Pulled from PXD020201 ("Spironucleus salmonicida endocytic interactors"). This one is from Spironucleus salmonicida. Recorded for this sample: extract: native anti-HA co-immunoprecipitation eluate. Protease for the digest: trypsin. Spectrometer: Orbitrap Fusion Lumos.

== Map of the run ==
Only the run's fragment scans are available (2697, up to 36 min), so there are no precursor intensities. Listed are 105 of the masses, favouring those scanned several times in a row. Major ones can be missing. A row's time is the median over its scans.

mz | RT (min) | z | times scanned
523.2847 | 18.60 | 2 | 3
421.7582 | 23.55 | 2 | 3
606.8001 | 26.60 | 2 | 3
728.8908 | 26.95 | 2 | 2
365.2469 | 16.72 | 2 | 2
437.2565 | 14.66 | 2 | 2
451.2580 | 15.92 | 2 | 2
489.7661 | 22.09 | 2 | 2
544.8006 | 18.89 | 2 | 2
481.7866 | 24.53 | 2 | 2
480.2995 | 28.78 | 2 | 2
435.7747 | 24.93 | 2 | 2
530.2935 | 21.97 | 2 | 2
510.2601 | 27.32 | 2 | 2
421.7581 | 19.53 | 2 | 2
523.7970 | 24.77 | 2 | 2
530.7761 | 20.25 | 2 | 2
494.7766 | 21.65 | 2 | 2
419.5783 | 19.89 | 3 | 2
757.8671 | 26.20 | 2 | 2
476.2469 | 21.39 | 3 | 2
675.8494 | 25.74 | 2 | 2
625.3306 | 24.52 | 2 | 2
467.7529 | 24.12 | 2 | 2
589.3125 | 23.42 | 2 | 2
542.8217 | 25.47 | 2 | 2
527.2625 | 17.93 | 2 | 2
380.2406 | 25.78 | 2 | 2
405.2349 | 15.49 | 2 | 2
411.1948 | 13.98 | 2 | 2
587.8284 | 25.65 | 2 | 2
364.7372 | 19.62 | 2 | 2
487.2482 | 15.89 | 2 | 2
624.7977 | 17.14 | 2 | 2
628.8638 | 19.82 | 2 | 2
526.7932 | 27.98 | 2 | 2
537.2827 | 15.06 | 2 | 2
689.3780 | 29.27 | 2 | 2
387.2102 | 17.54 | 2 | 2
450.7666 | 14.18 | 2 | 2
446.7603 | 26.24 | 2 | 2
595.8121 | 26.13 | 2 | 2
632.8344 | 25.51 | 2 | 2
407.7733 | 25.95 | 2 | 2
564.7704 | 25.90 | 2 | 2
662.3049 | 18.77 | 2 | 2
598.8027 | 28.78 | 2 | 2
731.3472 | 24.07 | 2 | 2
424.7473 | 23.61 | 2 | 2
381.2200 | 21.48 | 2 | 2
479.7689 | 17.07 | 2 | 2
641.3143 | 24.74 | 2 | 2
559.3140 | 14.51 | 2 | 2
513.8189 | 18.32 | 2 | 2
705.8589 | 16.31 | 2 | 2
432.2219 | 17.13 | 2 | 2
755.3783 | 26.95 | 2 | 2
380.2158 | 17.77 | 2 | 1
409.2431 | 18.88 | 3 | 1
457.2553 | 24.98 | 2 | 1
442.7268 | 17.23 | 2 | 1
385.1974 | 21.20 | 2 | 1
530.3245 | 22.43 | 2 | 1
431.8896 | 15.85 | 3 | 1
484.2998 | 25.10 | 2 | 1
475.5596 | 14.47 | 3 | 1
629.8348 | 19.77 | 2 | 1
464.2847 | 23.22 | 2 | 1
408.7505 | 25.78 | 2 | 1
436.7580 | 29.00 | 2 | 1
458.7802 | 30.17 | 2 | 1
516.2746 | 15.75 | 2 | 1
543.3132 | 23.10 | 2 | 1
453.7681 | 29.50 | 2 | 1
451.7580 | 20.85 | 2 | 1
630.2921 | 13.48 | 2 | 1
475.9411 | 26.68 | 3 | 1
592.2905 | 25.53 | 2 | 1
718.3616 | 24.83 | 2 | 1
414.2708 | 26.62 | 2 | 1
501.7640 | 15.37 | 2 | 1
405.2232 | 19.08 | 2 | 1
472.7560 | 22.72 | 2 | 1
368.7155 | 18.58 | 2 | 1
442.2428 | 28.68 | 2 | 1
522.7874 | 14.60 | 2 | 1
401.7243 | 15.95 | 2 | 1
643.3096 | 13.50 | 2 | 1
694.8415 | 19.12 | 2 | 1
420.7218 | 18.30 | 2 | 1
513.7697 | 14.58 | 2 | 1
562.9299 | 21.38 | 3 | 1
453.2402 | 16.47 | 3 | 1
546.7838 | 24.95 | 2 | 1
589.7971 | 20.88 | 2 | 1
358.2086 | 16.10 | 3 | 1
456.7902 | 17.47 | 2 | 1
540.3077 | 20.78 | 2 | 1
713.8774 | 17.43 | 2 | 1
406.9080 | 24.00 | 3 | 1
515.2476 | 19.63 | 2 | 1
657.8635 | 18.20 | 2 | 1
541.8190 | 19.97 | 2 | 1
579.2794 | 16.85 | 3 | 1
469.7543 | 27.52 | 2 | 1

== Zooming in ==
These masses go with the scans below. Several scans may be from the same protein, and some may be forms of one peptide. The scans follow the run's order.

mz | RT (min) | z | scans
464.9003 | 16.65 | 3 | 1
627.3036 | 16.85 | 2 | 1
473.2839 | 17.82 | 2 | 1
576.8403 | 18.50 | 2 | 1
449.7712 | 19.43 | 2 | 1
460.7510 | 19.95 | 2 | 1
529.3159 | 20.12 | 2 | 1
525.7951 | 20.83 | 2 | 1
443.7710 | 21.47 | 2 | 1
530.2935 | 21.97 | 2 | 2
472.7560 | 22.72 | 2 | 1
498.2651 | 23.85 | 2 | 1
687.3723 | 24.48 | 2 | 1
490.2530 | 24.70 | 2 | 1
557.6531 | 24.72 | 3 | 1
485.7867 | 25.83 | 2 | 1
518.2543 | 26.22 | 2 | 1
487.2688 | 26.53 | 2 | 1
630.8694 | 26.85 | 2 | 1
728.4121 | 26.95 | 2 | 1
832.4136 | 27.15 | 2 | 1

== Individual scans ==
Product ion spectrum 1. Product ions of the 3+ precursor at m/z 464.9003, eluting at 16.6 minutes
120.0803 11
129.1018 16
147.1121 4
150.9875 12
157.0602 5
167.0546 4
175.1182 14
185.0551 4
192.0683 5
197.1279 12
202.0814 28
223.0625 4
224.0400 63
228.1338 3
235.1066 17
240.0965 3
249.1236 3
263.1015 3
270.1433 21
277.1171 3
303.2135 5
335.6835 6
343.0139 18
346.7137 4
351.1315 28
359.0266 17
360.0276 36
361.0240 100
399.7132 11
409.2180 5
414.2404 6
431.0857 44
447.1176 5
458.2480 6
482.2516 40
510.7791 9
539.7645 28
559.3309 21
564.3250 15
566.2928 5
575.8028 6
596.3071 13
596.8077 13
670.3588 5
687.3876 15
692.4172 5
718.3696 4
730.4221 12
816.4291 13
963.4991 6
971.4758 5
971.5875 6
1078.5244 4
Peak assignments:
m/z 120.0803: imm. F
m/z 175.1182: y1
m/z 185.0551: b2-NH3
m/z 202.0814: b2
m/z 303.2135: y2
m/z 335.6835: y5-NH3²⁺
m/z 399.7132: y6-H2O²⁺
m/z 414.2404: y3-NH3
m/z 482.2516: y7²⁺
m/z 539.7645: y8²⁺
m/z 559.3309: y4
m/z 596.3071: y9²⁺
m/z 596.8077: y9²⁺ 13C
m/z 670.3588: y5-NH3
m/z 687.3876: y5
m/z 816.4291: y6
m/z 963.4991: y7
m/z 1078.5244: y8
Shortlist:
1. SNIDFEQQQKR [99%]
Protein: Uncharacterized protein (SS50377_14291, V6LM49)

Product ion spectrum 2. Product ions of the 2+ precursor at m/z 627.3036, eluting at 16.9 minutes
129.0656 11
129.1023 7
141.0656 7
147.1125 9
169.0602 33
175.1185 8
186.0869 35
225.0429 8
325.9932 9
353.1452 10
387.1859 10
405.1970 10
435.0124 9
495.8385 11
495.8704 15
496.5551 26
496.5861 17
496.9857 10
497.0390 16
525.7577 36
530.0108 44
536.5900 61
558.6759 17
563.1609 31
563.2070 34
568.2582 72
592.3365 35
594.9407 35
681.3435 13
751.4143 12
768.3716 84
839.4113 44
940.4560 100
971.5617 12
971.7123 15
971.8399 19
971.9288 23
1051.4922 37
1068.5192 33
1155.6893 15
Peak assignments:
m/z 129.1023: y1-H2O
m/z 147.1125: y1
m/z 169.0602: b2-NH3
m/z 186.0869: b2
m/z 387.1859: y3-H2O
m/z 405.1970: y3
m/z 525.7577: y9-H2O²⁺
m/z 568.2582: y4
m/z 681.3435: y5
m/z 768.3716: y6
m/z 839.4113: y7
m/z 940.4560: y8
m/z 1051.4922: y9-NH3
m/z 1068.5192: y9
Shortlist:
1. GQQTASIYEEK [99%]
Protein: Ribonuclease (SS50377_17305, V6LQG9)

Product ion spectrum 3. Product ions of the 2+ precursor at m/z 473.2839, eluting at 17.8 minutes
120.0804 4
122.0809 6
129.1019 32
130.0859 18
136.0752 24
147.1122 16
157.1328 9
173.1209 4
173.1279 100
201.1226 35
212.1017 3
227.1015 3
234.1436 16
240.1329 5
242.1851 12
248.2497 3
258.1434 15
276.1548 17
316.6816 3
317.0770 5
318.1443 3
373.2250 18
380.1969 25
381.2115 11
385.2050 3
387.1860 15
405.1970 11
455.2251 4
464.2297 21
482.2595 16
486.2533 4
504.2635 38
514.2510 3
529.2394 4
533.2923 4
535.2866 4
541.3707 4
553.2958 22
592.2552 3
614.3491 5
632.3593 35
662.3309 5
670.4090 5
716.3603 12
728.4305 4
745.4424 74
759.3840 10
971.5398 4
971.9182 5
Peak assignments:
m/z 129.1019: y1-H2O
m/z 130.0859: y1-NH3
m/z 147.1122: y1
m/z 173.1279: a2
m/z 201.1226: b2
m/z 242.1851: int LK
m/z 258.1434: y2-H2O
m/z 276.1548: y2
m/z 316.6816: y5²⁺
m/z 373.2250: y6²⁺
m/z 387.1860: y3-H2O
m/z 405.1970: y3
m/z 486.2533: y4-H2O
m/z 504.2635: y4
m/z 541.3707: b5
m/z 614.3491: y5-H2O
m/z 632.3593: y5
m/z 670.4090: b6
m/z 745.4424: y6
Shortlist:
1. SILKVEEK [99%]
Protein: Kelch repeat-containing protein (SS50377_17866, V6LDJ1)

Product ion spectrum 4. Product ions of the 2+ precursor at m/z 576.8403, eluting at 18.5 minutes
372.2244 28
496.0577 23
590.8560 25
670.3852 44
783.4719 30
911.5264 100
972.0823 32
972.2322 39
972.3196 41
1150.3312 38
Peak assignments:
m/z 372.2244: y3
m/z 670.3852: y6
m/z 783.4719: y7
m/z 911.5264: y8
Shortlist:
1. IQQIAQVPQK [90%]
Protein: Kelch repeat-containing protein (SS50377_17866, V6LDJ1)

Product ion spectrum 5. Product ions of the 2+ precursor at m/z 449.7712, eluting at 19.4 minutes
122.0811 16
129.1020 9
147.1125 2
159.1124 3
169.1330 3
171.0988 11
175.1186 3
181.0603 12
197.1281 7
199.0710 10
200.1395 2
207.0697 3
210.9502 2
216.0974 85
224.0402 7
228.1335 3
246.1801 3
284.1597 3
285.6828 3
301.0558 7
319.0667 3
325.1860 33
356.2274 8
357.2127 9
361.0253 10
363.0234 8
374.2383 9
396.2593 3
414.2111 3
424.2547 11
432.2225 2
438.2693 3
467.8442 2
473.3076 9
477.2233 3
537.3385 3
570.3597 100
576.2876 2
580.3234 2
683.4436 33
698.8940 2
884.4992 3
Peak assignments:
m/z 129.1020: y1-H2O
m/z 147.1125: y1
m/z 169.1330: int PV-CO
m/z 197.1281: int PV
m/z 199.0710: b2-NH3
m/z 200.1395: int VQ-CO
m/z 216.0974: b2
m/z 228.1335: int VQ
m/z 246.1801: y2
m/z 285.6828: y5²⁺
m/z 325.1860: int PVQ
m/z 356.2274: y3-H2O
m/z 357.2127: y3-NH3
m/z 374.2383: y3
m/z 424.2547: int PVQV
m/z 438.2693: int QIPV
m/z 473.3076: y4
m/z 570.3597: y5
m/z 683.4436: y6
Shortlist:
1. SQIPVQVK [99%]
Protein: Uncharacterized protein (SS50377_27522, A0A9P8RW85)

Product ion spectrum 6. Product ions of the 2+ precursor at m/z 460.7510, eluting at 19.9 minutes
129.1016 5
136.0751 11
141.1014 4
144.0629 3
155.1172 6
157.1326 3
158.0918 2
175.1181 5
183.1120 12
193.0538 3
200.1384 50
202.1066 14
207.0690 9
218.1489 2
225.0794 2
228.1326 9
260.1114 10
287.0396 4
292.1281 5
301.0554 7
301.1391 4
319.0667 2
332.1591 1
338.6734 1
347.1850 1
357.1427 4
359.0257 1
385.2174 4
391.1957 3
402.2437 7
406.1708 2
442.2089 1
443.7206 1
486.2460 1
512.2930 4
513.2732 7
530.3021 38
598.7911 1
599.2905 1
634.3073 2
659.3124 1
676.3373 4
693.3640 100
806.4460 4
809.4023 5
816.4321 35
Peak assignments:
m/z 136.0751: imm. Y
m/z 158.0918: y1-NH3
m/z 175.1181: y1
m/z 200.1384: a2
m/z 228.1326: b2
m/z 292.1281: int YQ
m/z 338.6734: y5-NH3²⁺
m/z 347.1850: y5²⁺
m/z 385.2174: y3-NH3
m/z 391.1957: b3
m/z 402.2437: y3
m/z 406.1708: int YQN
m/z 512.2930: y4-H2O
m/z 513.2732: y4-NH3
m/z 530.3021: y4
m/z 676.3373: y5-NH3
m/z 693.3640: y5
m/z 806.4460: y6
Shortlist:
1. NLYQNIR [99%]
Protein: Ribonuclease (SS50377_17305, V6LQG9)

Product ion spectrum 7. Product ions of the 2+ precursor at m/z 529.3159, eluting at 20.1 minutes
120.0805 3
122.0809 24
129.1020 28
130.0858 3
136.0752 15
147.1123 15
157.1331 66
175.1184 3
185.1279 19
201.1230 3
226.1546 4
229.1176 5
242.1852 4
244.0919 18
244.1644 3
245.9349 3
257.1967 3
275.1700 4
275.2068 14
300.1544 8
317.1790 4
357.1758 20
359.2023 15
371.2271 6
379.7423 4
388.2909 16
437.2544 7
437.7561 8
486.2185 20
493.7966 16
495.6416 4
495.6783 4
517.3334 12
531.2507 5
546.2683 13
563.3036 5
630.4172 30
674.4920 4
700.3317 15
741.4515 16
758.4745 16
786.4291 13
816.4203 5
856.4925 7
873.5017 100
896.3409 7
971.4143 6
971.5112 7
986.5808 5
Peak assignments:
m/z 129.1020: y1-H2O
m/z 130.0858: y1-NH3
m/z 147.1123: y1
m/z 157.1331: a2
m/z 185.1279: b2
m/z 201.1230: int LD-CO
m/z 229.1176: int LD
m/z 242.1852: int IK
m/z 244.0919: int DQ
m/z 257.1967: y2-H2O
m/z 275.2068: y2
m/z 300.1544: b3
m/z 357.1758: int LDQ
m/z 371.2271: y6-NH3²⁺
m/z 379.7423: y6²⁺
m/z 388.2909: y3
m/z 437.2544: y7²⁺
m/z 437.7561: y7²⁺ 13C
m/z 486.2185: int DQLE
m/z 493.7966: y8²⁺
m/z 517.3334: y4
m/z 630.4172: y5
m/z 741.4515: y6-NH3
m/z 758.4745: y6
m/z 873.5017: y7
m/z 986.5808: y8
Shortlist:
1. ALDQLEIKK [99%]
Protein: Glycine-, glutamate-, thienylcyclohexylpiperidine-binding protein (SS50377_15230, V6LJU3)

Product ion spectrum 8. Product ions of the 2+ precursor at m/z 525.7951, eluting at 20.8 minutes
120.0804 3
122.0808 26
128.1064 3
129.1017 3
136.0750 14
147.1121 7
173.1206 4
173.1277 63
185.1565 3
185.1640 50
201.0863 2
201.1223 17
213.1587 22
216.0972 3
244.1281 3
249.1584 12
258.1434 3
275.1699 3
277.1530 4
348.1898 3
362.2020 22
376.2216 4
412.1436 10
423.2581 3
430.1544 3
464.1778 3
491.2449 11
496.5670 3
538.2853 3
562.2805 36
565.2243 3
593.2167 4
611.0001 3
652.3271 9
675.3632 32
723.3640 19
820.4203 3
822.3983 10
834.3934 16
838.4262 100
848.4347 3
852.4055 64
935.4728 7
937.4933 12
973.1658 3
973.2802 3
Peak assignments:
m/z 129.1017: y1-H2O
m/z 136.0750: imm. Y
m/z 147.1121: y1
m/z 185.1640: a2
m/z 201.0863: int AE
m/z 213.1587: b2
m/z 216.0972: int SQ
m/z 249.1584: int YL-CO
m/z 258.1434: y2-NH3
m/z 275.1699: y2
m/z 277.1530: int YL
m/z 348.1898: int YLA
m/z 362.2020: y3
m/z 376.2216: b3
m/z 491.2449: y4
m/z 562.2805: y5
m/z 675.3632: y6
m/z 820.4203: y7-H2O
m/z 838.4262: y7
m/z 937.4933: y8
Shortlist:
1. IVYLAESQK [99%]
Protein: Glycine-, glutamate-, thienylcyclohexylpiperidine-binding protein (SS50377_15230, V6LJU3)
Further peaks fit a co-eluting peptide: SIEANDYIK [z=2] - b2 201.1223, y3 423.2581, y4 538.2853, y5 652.3271, y6 723.3640, y7 852.4055

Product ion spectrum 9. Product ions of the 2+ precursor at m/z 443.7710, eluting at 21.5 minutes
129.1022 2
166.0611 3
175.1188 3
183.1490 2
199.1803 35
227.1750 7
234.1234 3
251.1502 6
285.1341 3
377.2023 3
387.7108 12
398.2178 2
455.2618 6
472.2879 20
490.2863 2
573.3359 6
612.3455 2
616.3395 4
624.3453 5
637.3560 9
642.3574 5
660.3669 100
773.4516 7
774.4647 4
Peak assignments:
m/z 175.1188: y1
m/z 199.1803: a2
m/z 227.1750: b2
m/z 455.2618: y4-NH3
m/z 472.2879: y4
m/z 573.3359: y5
m/z 642.3574: y6-H2O
m/z 660.3669: y6
m/z 773.4516: y7
Shortlist:
1. LISTPISR [99%]
Protein: Glycine-, glutamate-, thienylcyclohexylpiperidine-binding protein (SS50377_15230, V6LJU3)

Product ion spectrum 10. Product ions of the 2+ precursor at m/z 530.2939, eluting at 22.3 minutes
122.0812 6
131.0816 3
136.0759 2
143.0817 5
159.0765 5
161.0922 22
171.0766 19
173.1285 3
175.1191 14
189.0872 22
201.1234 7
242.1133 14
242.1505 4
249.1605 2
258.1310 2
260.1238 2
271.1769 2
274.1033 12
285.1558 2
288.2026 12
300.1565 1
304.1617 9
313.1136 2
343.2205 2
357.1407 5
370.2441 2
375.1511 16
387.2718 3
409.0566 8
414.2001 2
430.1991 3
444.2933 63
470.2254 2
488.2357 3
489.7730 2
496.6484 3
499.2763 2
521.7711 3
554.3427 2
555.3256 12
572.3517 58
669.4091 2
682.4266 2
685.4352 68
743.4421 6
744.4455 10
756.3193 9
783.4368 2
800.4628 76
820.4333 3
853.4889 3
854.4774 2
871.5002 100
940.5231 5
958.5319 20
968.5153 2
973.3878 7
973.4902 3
Peak assignments:
m/z 131.0816: int SA-CO
m/z 159.0765: int SA
m/z 161.0922: a2
m/z 171.0766: b2-H2O
m/z 175.1191: y1
m/z 189.0872: b2
m/z 242.1133: b3-H2O
m/z 242.1505: int LQ
m/z 260.1238: b3
m/z 271.1769: y2-NH3
m/z 274.1033: int SAD
m/z 285.1558: int QGV
m/z 288.2026: y2
m/z 300.1565: int ADL
m/z 343.2205: y6²⁺
m/z 357.1407: b4-H2O
m/z 370.2441: y3-NH3
m/z 375.1511: b4
m/z 387.2718: y3
m/z 414.2001: int DLQG
m/z 444.2933: y4
m/z 470.2254: b5-H2O
m/z 488.2357: b5
m/z 555.3256: y5-NH3
m/z 572.3517: y5
m/z 685.4352: y6
m/z 783.4368: y7-NH3
m/z 800.4628: y7
m/z 853.4889: y8-H2O
m/z 854.4774: y8-NH3
m/z 871.5002: y8
m/z 940.5231: y9-H2O
m/z 958.5319: y9
Shortlist:
1. TSADLQGVIR [99%]
Protein: Glycine-, glutamate-, thienylcyclohexylpiperidine-binding protein (SS50377_15230, V6LJU3)

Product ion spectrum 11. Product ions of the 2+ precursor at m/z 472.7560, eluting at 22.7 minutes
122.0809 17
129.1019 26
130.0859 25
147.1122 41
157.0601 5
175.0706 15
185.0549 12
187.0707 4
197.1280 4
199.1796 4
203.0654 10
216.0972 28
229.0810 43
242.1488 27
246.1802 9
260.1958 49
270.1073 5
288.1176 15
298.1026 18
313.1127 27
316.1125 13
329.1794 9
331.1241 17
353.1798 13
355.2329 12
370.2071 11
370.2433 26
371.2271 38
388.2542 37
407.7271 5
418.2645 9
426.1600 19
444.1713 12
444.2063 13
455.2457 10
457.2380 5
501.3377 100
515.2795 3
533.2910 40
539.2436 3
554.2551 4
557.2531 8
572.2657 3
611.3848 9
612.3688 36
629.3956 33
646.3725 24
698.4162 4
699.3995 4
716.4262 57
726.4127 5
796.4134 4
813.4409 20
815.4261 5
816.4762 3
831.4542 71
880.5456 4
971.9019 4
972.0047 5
Peak assignments:
m/z 129.1019: y1-H2O
m/z 130.0859: y1-NH3
m/z 147.1122: y1
m/z 175.0706: int DS-CO
m/z 185.0549: int DS-H2O
m/z 203.0654: int DS
m/z 216.0972: int SQ
m/z 229.0810: b2
m/z 242.1488: int QL
m/z 260.1958: y2
m/z 288.1176: a3
m/z 298.1026: b3-H2O
m/z 313.1127: int DSQ-H2O
m/z 316.1125: b3
m/z 329.1794: int SQL
m/z 331.1241: int DSQ
m/z 355.2329: int LQL
m/z 370.2071: int QLQ
m/z 370.2433: y3-H2O
m/z 371.2271: y3-NH3
m/z 388.2542: y3
m/z 426.1600: b4-H2O
m/z 444.1713: b4
m/z 444.2063: int DSQL
m/z 457.2380: int SQLQ
m/z 501.3377: y4
m/z 539.2436: b5-H2O
m/z 557.2531: b5
m/z 612.3688: y5-NH3
m/z 629.3956: y5
m/z 698.4162: y6-H2O
m/z 699.3995: y6-NH3
m/z 716.4262: y6
m/z 813.4409: y7-H2O
m/z 831.4542: y7
Shortlist:
1. (ac)-ADSQLQLK [99%]
Protein: Glycine-, glutamate-, thienylcyclohexylpiperidine-binding protein (SS50377_15230, V6LJU3)
Further peaks fit a co-eluting peptide: EGLIDTAVK [z=2] - b2 187.0707, y2 246.1802, y4 418.2645, y5 533.2910, y6 646.3725, y8 816.4762

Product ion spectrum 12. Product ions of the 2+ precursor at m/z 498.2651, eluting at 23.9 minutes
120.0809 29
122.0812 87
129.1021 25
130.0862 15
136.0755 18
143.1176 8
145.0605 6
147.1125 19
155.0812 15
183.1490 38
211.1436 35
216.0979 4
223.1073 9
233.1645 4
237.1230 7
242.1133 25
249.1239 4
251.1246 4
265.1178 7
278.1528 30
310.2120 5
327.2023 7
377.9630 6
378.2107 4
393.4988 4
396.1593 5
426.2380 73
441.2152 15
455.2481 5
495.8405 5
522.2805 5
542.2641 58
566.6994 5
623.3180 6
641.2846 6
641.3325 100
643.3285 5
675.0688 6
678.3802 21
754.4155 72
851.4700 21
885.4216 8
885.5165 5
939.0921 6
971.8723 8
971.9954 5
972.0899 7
Peak assignments:
m/z 129.1021: y1-H2O
m/z 130.0862: y1-NH3
m/z 136.0755: imm. Y
m/z 145.0605: b2
m/z 147.1125: y1
m/z 155.0812: int GP
m/z 183.1490: int PL-CO
m/z 211.1436: int PL
m/z 237.1230: int TY-CO
m/z 242.1133: b3
m/z 265.1178: int TY
m/z 278.1528: y2
m/z 310.2120: int PLV
m/z 396.1593: int TYM
m/z 426.2380: y7²⁺
m/z 441.2152: y3
m/z 542.2641: y4
m/z 623.3180: y5-H2O
m/z 641.3325: y5
m/z 754.4155: y6
m/z 851.4700: y7
Shortlist:
1. SGPLVTYMK [99%]
Protein: Uncharacterized protein (SS50377_14291, V6LM49)

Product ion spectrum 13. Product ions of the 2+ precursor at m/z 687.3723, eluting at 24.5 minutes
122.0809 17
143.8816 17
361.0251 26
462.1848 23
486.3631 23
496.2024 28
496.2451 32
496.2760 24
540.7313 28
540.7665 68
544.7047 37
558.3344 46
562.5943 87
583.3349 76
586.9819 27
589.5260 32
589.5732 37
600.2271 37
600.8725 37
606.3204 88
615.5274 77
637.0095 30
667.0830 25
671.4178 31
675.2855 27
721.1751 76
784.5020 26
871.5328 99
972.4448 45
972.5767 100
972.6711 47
Peak assignments:
m/z 558.3344: y5
m/z 671.4178: y6
m/z 784.5020: y7
m/z 871.5328: y8
m/z 972.5767: y9
Shortlist:
1. SGEQTSIIALQAR [90%]
Protein: Uncharacterized protein (SS50377_12226, V6LTB9)

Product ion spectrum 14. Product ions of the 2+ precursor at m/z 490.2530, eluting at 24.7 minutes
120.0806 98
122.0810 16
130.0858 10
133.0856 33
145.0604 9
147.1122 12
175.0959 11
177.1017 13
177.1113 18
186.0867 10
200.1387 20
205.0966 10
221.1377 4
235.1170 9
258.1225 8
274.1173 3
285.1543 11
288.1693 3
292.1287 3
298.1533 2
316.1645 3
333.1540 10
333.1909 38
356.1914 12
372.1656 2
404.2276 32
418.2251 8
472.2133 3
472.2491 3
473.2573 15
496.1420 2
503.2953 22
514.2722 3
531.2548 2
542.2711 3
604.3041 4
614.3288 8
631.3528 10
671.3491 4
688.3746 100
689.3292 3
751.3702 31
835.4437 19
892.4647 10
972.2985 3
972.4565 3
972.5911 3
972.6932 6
Peak assignments:
m/z 120.0806: imm. F
m/z 130.0858: y1-NH3
m/z 145.0604: b2
m/z 147.1122: y1
m/z 177.1017: int GF-CO
m/z 186.0867: int GQ
m/z 205.0966: int GF
m/z 258.1225: int AW
m/z 274.1173: b3-H2O
m/z 285.1543: int GQV
m/z 292.1287: b3
m/z 316.1645: y2-NH3
m/z 333.1540: int FGQ
m/z 333.1909: y2
m/z 356.1914: int GQVA
m/z 404.2276: y3
m/z 418.2251: y7²⁺
m/z 503.2953: y4
m/z 614.3288: y5-NH3
m/z 631.3528: y5
m/z 671.3491: y6-NH3
m/z 688.3746: y6
m/z 835.4437: y7
m/z 892.4647: y8
Shortlist:
1. SGFGQVAWK [99%]
Protein: Kelch repeat-containing protein (SS50377_17866, V6LDJ1)

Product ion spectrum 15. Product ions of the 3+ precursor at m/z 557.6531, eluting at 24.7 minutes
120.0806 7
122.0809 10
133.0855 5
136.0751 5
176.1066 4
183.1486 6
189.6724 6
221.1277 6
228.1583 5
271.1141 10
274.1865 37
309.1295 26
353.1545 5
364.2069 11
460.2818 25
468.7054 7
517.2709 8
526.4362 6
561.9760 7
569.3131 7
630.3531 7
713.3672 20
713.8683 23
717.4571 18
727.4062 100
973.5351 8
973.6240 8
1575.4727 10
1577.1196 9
Peak assignments:
m/z 274.1865: y2
m/z 364.2069: y6²⁺
m/z 517.2709: y4
m/z 630.3531: y5
m/z 727.4062: y6
Shortlist:
1. SKQTVVSTLPIQDVR [90%]
Protein: Ribonuclease (SS50377_17305, V6LQG9)

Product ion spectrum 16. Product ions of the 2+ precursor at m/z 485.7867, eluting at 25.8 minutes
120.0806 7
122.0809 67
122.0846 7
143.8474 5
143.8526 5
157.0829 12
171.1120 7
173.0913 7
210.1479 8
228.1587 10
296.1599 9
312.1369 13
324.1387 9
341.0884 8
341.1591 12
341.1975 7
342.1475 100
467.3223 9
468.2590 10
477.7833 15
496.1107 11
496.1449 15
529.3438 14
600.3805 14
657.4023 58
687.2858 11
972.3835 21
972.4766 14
Peak assignments:
m/z 173.0913: a2
m/z 296.1599: b3-H2O
m/z 529.3438: y4
m/z 600.3805: y5
m/z 657.4023: y6
Shortlist:
1. EALGALQLR [85%]
Protein: Ribonuclease (SS50377_17305, V6LQG9)

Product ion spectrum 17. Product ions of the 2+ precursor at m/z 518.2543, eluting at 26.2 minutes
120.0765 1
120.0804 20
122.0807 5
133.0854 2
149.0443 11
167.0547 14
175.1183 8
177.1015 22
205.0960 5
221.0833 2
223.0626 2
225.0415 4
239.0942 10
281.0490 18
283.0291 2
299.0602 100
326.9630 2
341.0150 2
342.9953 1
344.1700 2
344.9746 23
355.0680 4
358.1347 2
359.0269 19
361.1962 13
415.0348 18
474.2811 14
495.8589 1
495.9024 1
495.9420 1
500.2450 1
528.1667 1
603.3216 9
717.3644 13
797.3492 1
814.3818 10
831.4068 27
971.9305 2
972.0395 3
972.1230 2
Peak assignments:
m/z 120.0804: imm. F
m/z 175.1183: y1
m/z 177.1015: a2
m/z 205.0960: b2
m/z 344.1700: y2-NH3
m/z 358.1347: int NNE
m/z 361.1962: y2
m/z 474.2811: y3
m/z 603.3216: y4
m/z 717.3644: y5
m/z 814.3818: y6-NH3
m/z 831.4068: y6
Shortlist:
1. GFNNELWR [99%]
Protein: Kelch repeat-containing protein (SS50377_17866, V6LDJ1)

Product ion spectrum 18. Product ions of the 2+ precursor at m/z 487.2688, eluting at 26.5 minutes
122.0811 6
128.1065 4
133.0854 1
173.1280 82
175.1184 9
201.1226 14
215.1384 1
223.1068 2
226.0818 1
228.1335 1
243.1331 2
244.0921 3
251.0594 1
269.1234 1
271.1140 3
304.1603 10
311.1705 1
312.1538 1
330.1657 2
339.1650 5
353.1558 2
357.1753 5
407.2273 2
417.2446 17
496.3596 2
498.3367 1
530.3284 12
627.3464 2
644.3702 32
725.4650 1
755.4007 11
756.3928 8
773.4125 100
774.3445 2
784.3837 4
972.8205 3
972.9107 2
Peak assignments:
m/z 173.1280: a2
m/z 175.1184: y1
m/z 201.1226: b2
m/z 215.1384: int IE-CO
m/z 226.0818: int EN-H2O
m/z 228.1335: int NL
m/z 243.1331: int IE
m/z 244.0921: int EN
m/z 304.1603: y2
m/z 312.1538: b3-H2O
m/z 330.1657: b3
m/z 339.1650: int IEN-H2O
m/z 357.1753: int IEN
m/z 417.2446: y3
m/z 530.3284: y4
m/z 627.3464: y5-NH3
m/z 644.3702: y5
m/z 755.4007: y6-H2O
m/z 756.3928: y6-NH3
m/z 773.4125: y6
Shortlist:
1. SIENLLER [99%]
Protein: Ribonuclease (SS50377_17305, V6LQG9)

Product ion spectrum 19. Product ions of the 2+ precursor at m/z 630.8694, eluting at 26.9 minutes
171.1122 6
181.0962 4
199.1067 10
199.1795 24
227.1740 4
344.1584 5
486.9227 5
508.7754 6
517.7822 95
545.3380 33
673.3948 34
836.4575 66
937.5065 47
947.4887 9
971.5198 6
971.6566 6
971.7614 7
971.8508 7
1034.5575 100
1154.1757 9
Peak assignments:
m/z 171.1122: int PT-CO
m/z 181.0962: int PT-H2O
m/z 199.1067: int PT
m/z 199.1795: a2
m/z 227.1740: b2
m/z 508.7754: y9-H2O²⁺
m/z 517.7822: y9²⁺
m/z 545.3380: y5
m/z 673.3948: y6
m/z 836.4575: y7
m/z 937.5065: y8
m/z 1034.5575: y9
Shortlist:
1. LLPTYQSVIAR [99%]
Protein: Uncharacterized protein (SS50377_14291, V6LM49)

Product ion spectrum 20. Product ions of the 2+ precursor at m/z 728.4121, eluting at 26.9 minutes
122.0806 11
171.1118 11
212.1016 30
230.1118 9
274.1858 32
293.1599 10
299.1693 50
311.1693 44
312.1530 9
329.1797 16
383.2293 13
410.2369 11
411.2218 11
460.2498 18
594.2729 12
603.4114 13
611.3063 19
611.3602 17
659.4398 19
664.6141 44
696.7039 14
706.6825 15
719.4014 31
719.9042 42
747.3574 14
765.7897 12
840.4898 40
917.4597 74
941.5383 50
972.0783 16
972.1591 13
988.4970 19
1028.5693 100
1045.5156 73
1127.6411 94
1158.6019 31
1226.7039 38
Peak assignments:
m/z 212.1016: b2-H2O
m/z 230.1118: b2
m/z 274.1858: y2
m/z 311.1693: b3-H2O
m/z 312.1530: b3-NH3
m/z 329.1797: b3
m/z 410.2369: b4-H2O
m/z 411.2218: b4-NH3
m/z 719.4014: p-H2O²⁺
m/z 719.9042: p-H2O²⁺ 13C
m/z 840.4898: y7
m/z 941.5383: y8
m/z 1028.5693: y9
m/z 1127.6411: y10
m/z 1226.7039: y11
Shortlist:
1. QTVVSTLPIQDVR [99%]
Protein: Ribonuclease (SS50377_17305, V6LQG9)
Further peaks fit a co-eluting peptide: GLQLGAGLTADGVER [z=2] - b2 171.1118, b3 299.1693, y4 460.2498, y7 747.3574, y9 917.4597, y10 988.4970, y11 1045.5156, y12 1158.6019

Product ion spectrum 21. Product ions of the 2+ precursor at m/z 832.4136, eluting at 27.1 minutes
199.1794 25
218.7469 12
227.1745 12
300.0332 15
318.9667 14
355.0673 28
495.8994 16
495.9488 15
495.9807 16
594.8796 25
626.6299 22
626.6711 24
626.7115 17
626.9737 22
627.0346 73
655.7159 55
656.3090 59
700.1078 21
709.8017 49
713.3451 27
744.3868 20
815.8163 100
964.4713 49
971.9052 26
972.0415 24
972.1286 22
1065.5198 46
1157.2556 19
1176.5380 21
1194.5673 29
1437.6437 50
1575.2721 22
Peak assignments:
m/z 199.1794: a2
m/z 227.1745: b2
m/z 744.3868: y6
m/z 964.4713: y8
m/z 1065.5198: y9
m/z 1194.5673: y10
m/z 1437.6437: y12
Shortlist:
1. IINEETGYTSYFVK [90%]
Protein: Ribonuclease (SS50377_17305, V6LQG9)

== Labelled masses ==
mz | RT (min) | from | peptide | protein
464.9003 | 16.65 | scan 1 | SNIDFEQQQKR | Uncharacterized protein (V6LM49)
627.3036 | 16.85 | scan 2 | GQQTASIYEEK | Ribonuclease (V6LQG9)
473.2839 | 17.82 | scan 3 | SILKVEEK | Kelch repeat-containing protein (V6LDJ1)
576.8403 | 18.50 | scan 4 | IQQIAQVPQK | Kelch repeat-containing protein (V6LDJ1)
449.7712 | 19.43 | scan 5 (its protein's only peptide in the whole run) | SQIPVQVK | Uncharacterized protein (A0A9P8RW85) (rests on one peptide)
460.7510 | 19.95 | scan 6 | NLYQNIR | Ribonuclease (V6LQG9)
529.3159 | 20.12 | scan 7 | ALDQLEIKK | Glycine-, glutamate-, thienylcyclohexylpiperidine-binding protein (V6LJU3)
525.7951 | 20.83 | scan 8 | IVYLAESQK | Glycine-, glutamate-, thienylcyclohexylpiperidine-binding protein (V6LJU3)
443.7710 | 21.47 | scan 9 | LISTPISR | Glycine-, glutamate-, thienylcyclohexylpiperidine-binding protein (V6LJU3)
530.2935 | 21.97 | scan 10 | TSADLQGVIR | Glycine-, glutamate-, thienylcyclohexylpiperidine-binding protein (V6LJU3)
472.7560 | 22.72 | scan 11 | (ac)-ADSQLQLK | Glycine-, glutamate-, thienylcyclohexylpiperidine-binding protein (V6LJU3)
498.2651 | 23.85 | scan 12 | SGPLVTYMK | Uncharacterized protein (V6LM49)
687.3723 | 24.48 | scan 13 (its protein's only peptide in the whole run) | SGEQTSIIALQAR | Uncharacterized protein (V6LTB9) (rests on one peptide)
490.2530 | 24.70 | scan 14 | SGFGQVAWK | Kelch repeat-containing protein (V6LDJ1)
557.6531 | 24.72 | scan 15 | SKQTVVSTLPIQDVR | Ribonuclease (V6LQG9)
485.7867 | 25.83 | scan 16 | EALGALQLR | Ribonuclease (V6LQG9)
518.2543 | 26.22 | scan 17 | GFNNELWR | Kelch repeat-containing protein (V6LDJ1)
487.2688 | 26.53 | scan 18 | SIENLLER | Ribonuclease (V6LQG9)
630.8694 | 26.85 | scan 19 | LLPTYQSVIAR | Uncharacterized protein (V6LM49)
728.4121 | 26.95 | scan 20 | QTVVSTLPIQDVR | Ribonuclease (V6LQG9)
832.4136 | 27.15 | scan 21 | IINEETGYTSYFVK | Ribonuclease (V6LQG9)

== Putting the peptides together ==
- Scans 1, 12 and 19: 3 peptides of Uncharacterized protein (SS50377_14291, V6LM49). These scans cover residues 142-152, 285-293 and 849-859 of its 1349 residues.
- Scans 2, 6, 15, 16, 18, 20 and 21: 7 peptides of Ribonuclease (SS50377_17305, V6LQG9). These scans cover residues 5-11, 16-44, 497-505 and 767-785 of its 949 residues.
- Scans 3, 4, 14 and 17: 4 peptides of Kelch repeat-containing protein (SS50377_17866, V6LDJ1). These scans cover residues 196-203, 282-290, 378-387 and 659-666 of its 992 residues.
- Scans 7, 8, 9, 10 and 11: 5 peptides of Glycine-, glutamate-, thienylcyclohexylpiperidine-binding protein (SS50377_15230, V6LJU3). These scans cover residues 2-9, 220-228, 575-582, 743-751 and 888-897 of its 903 residues.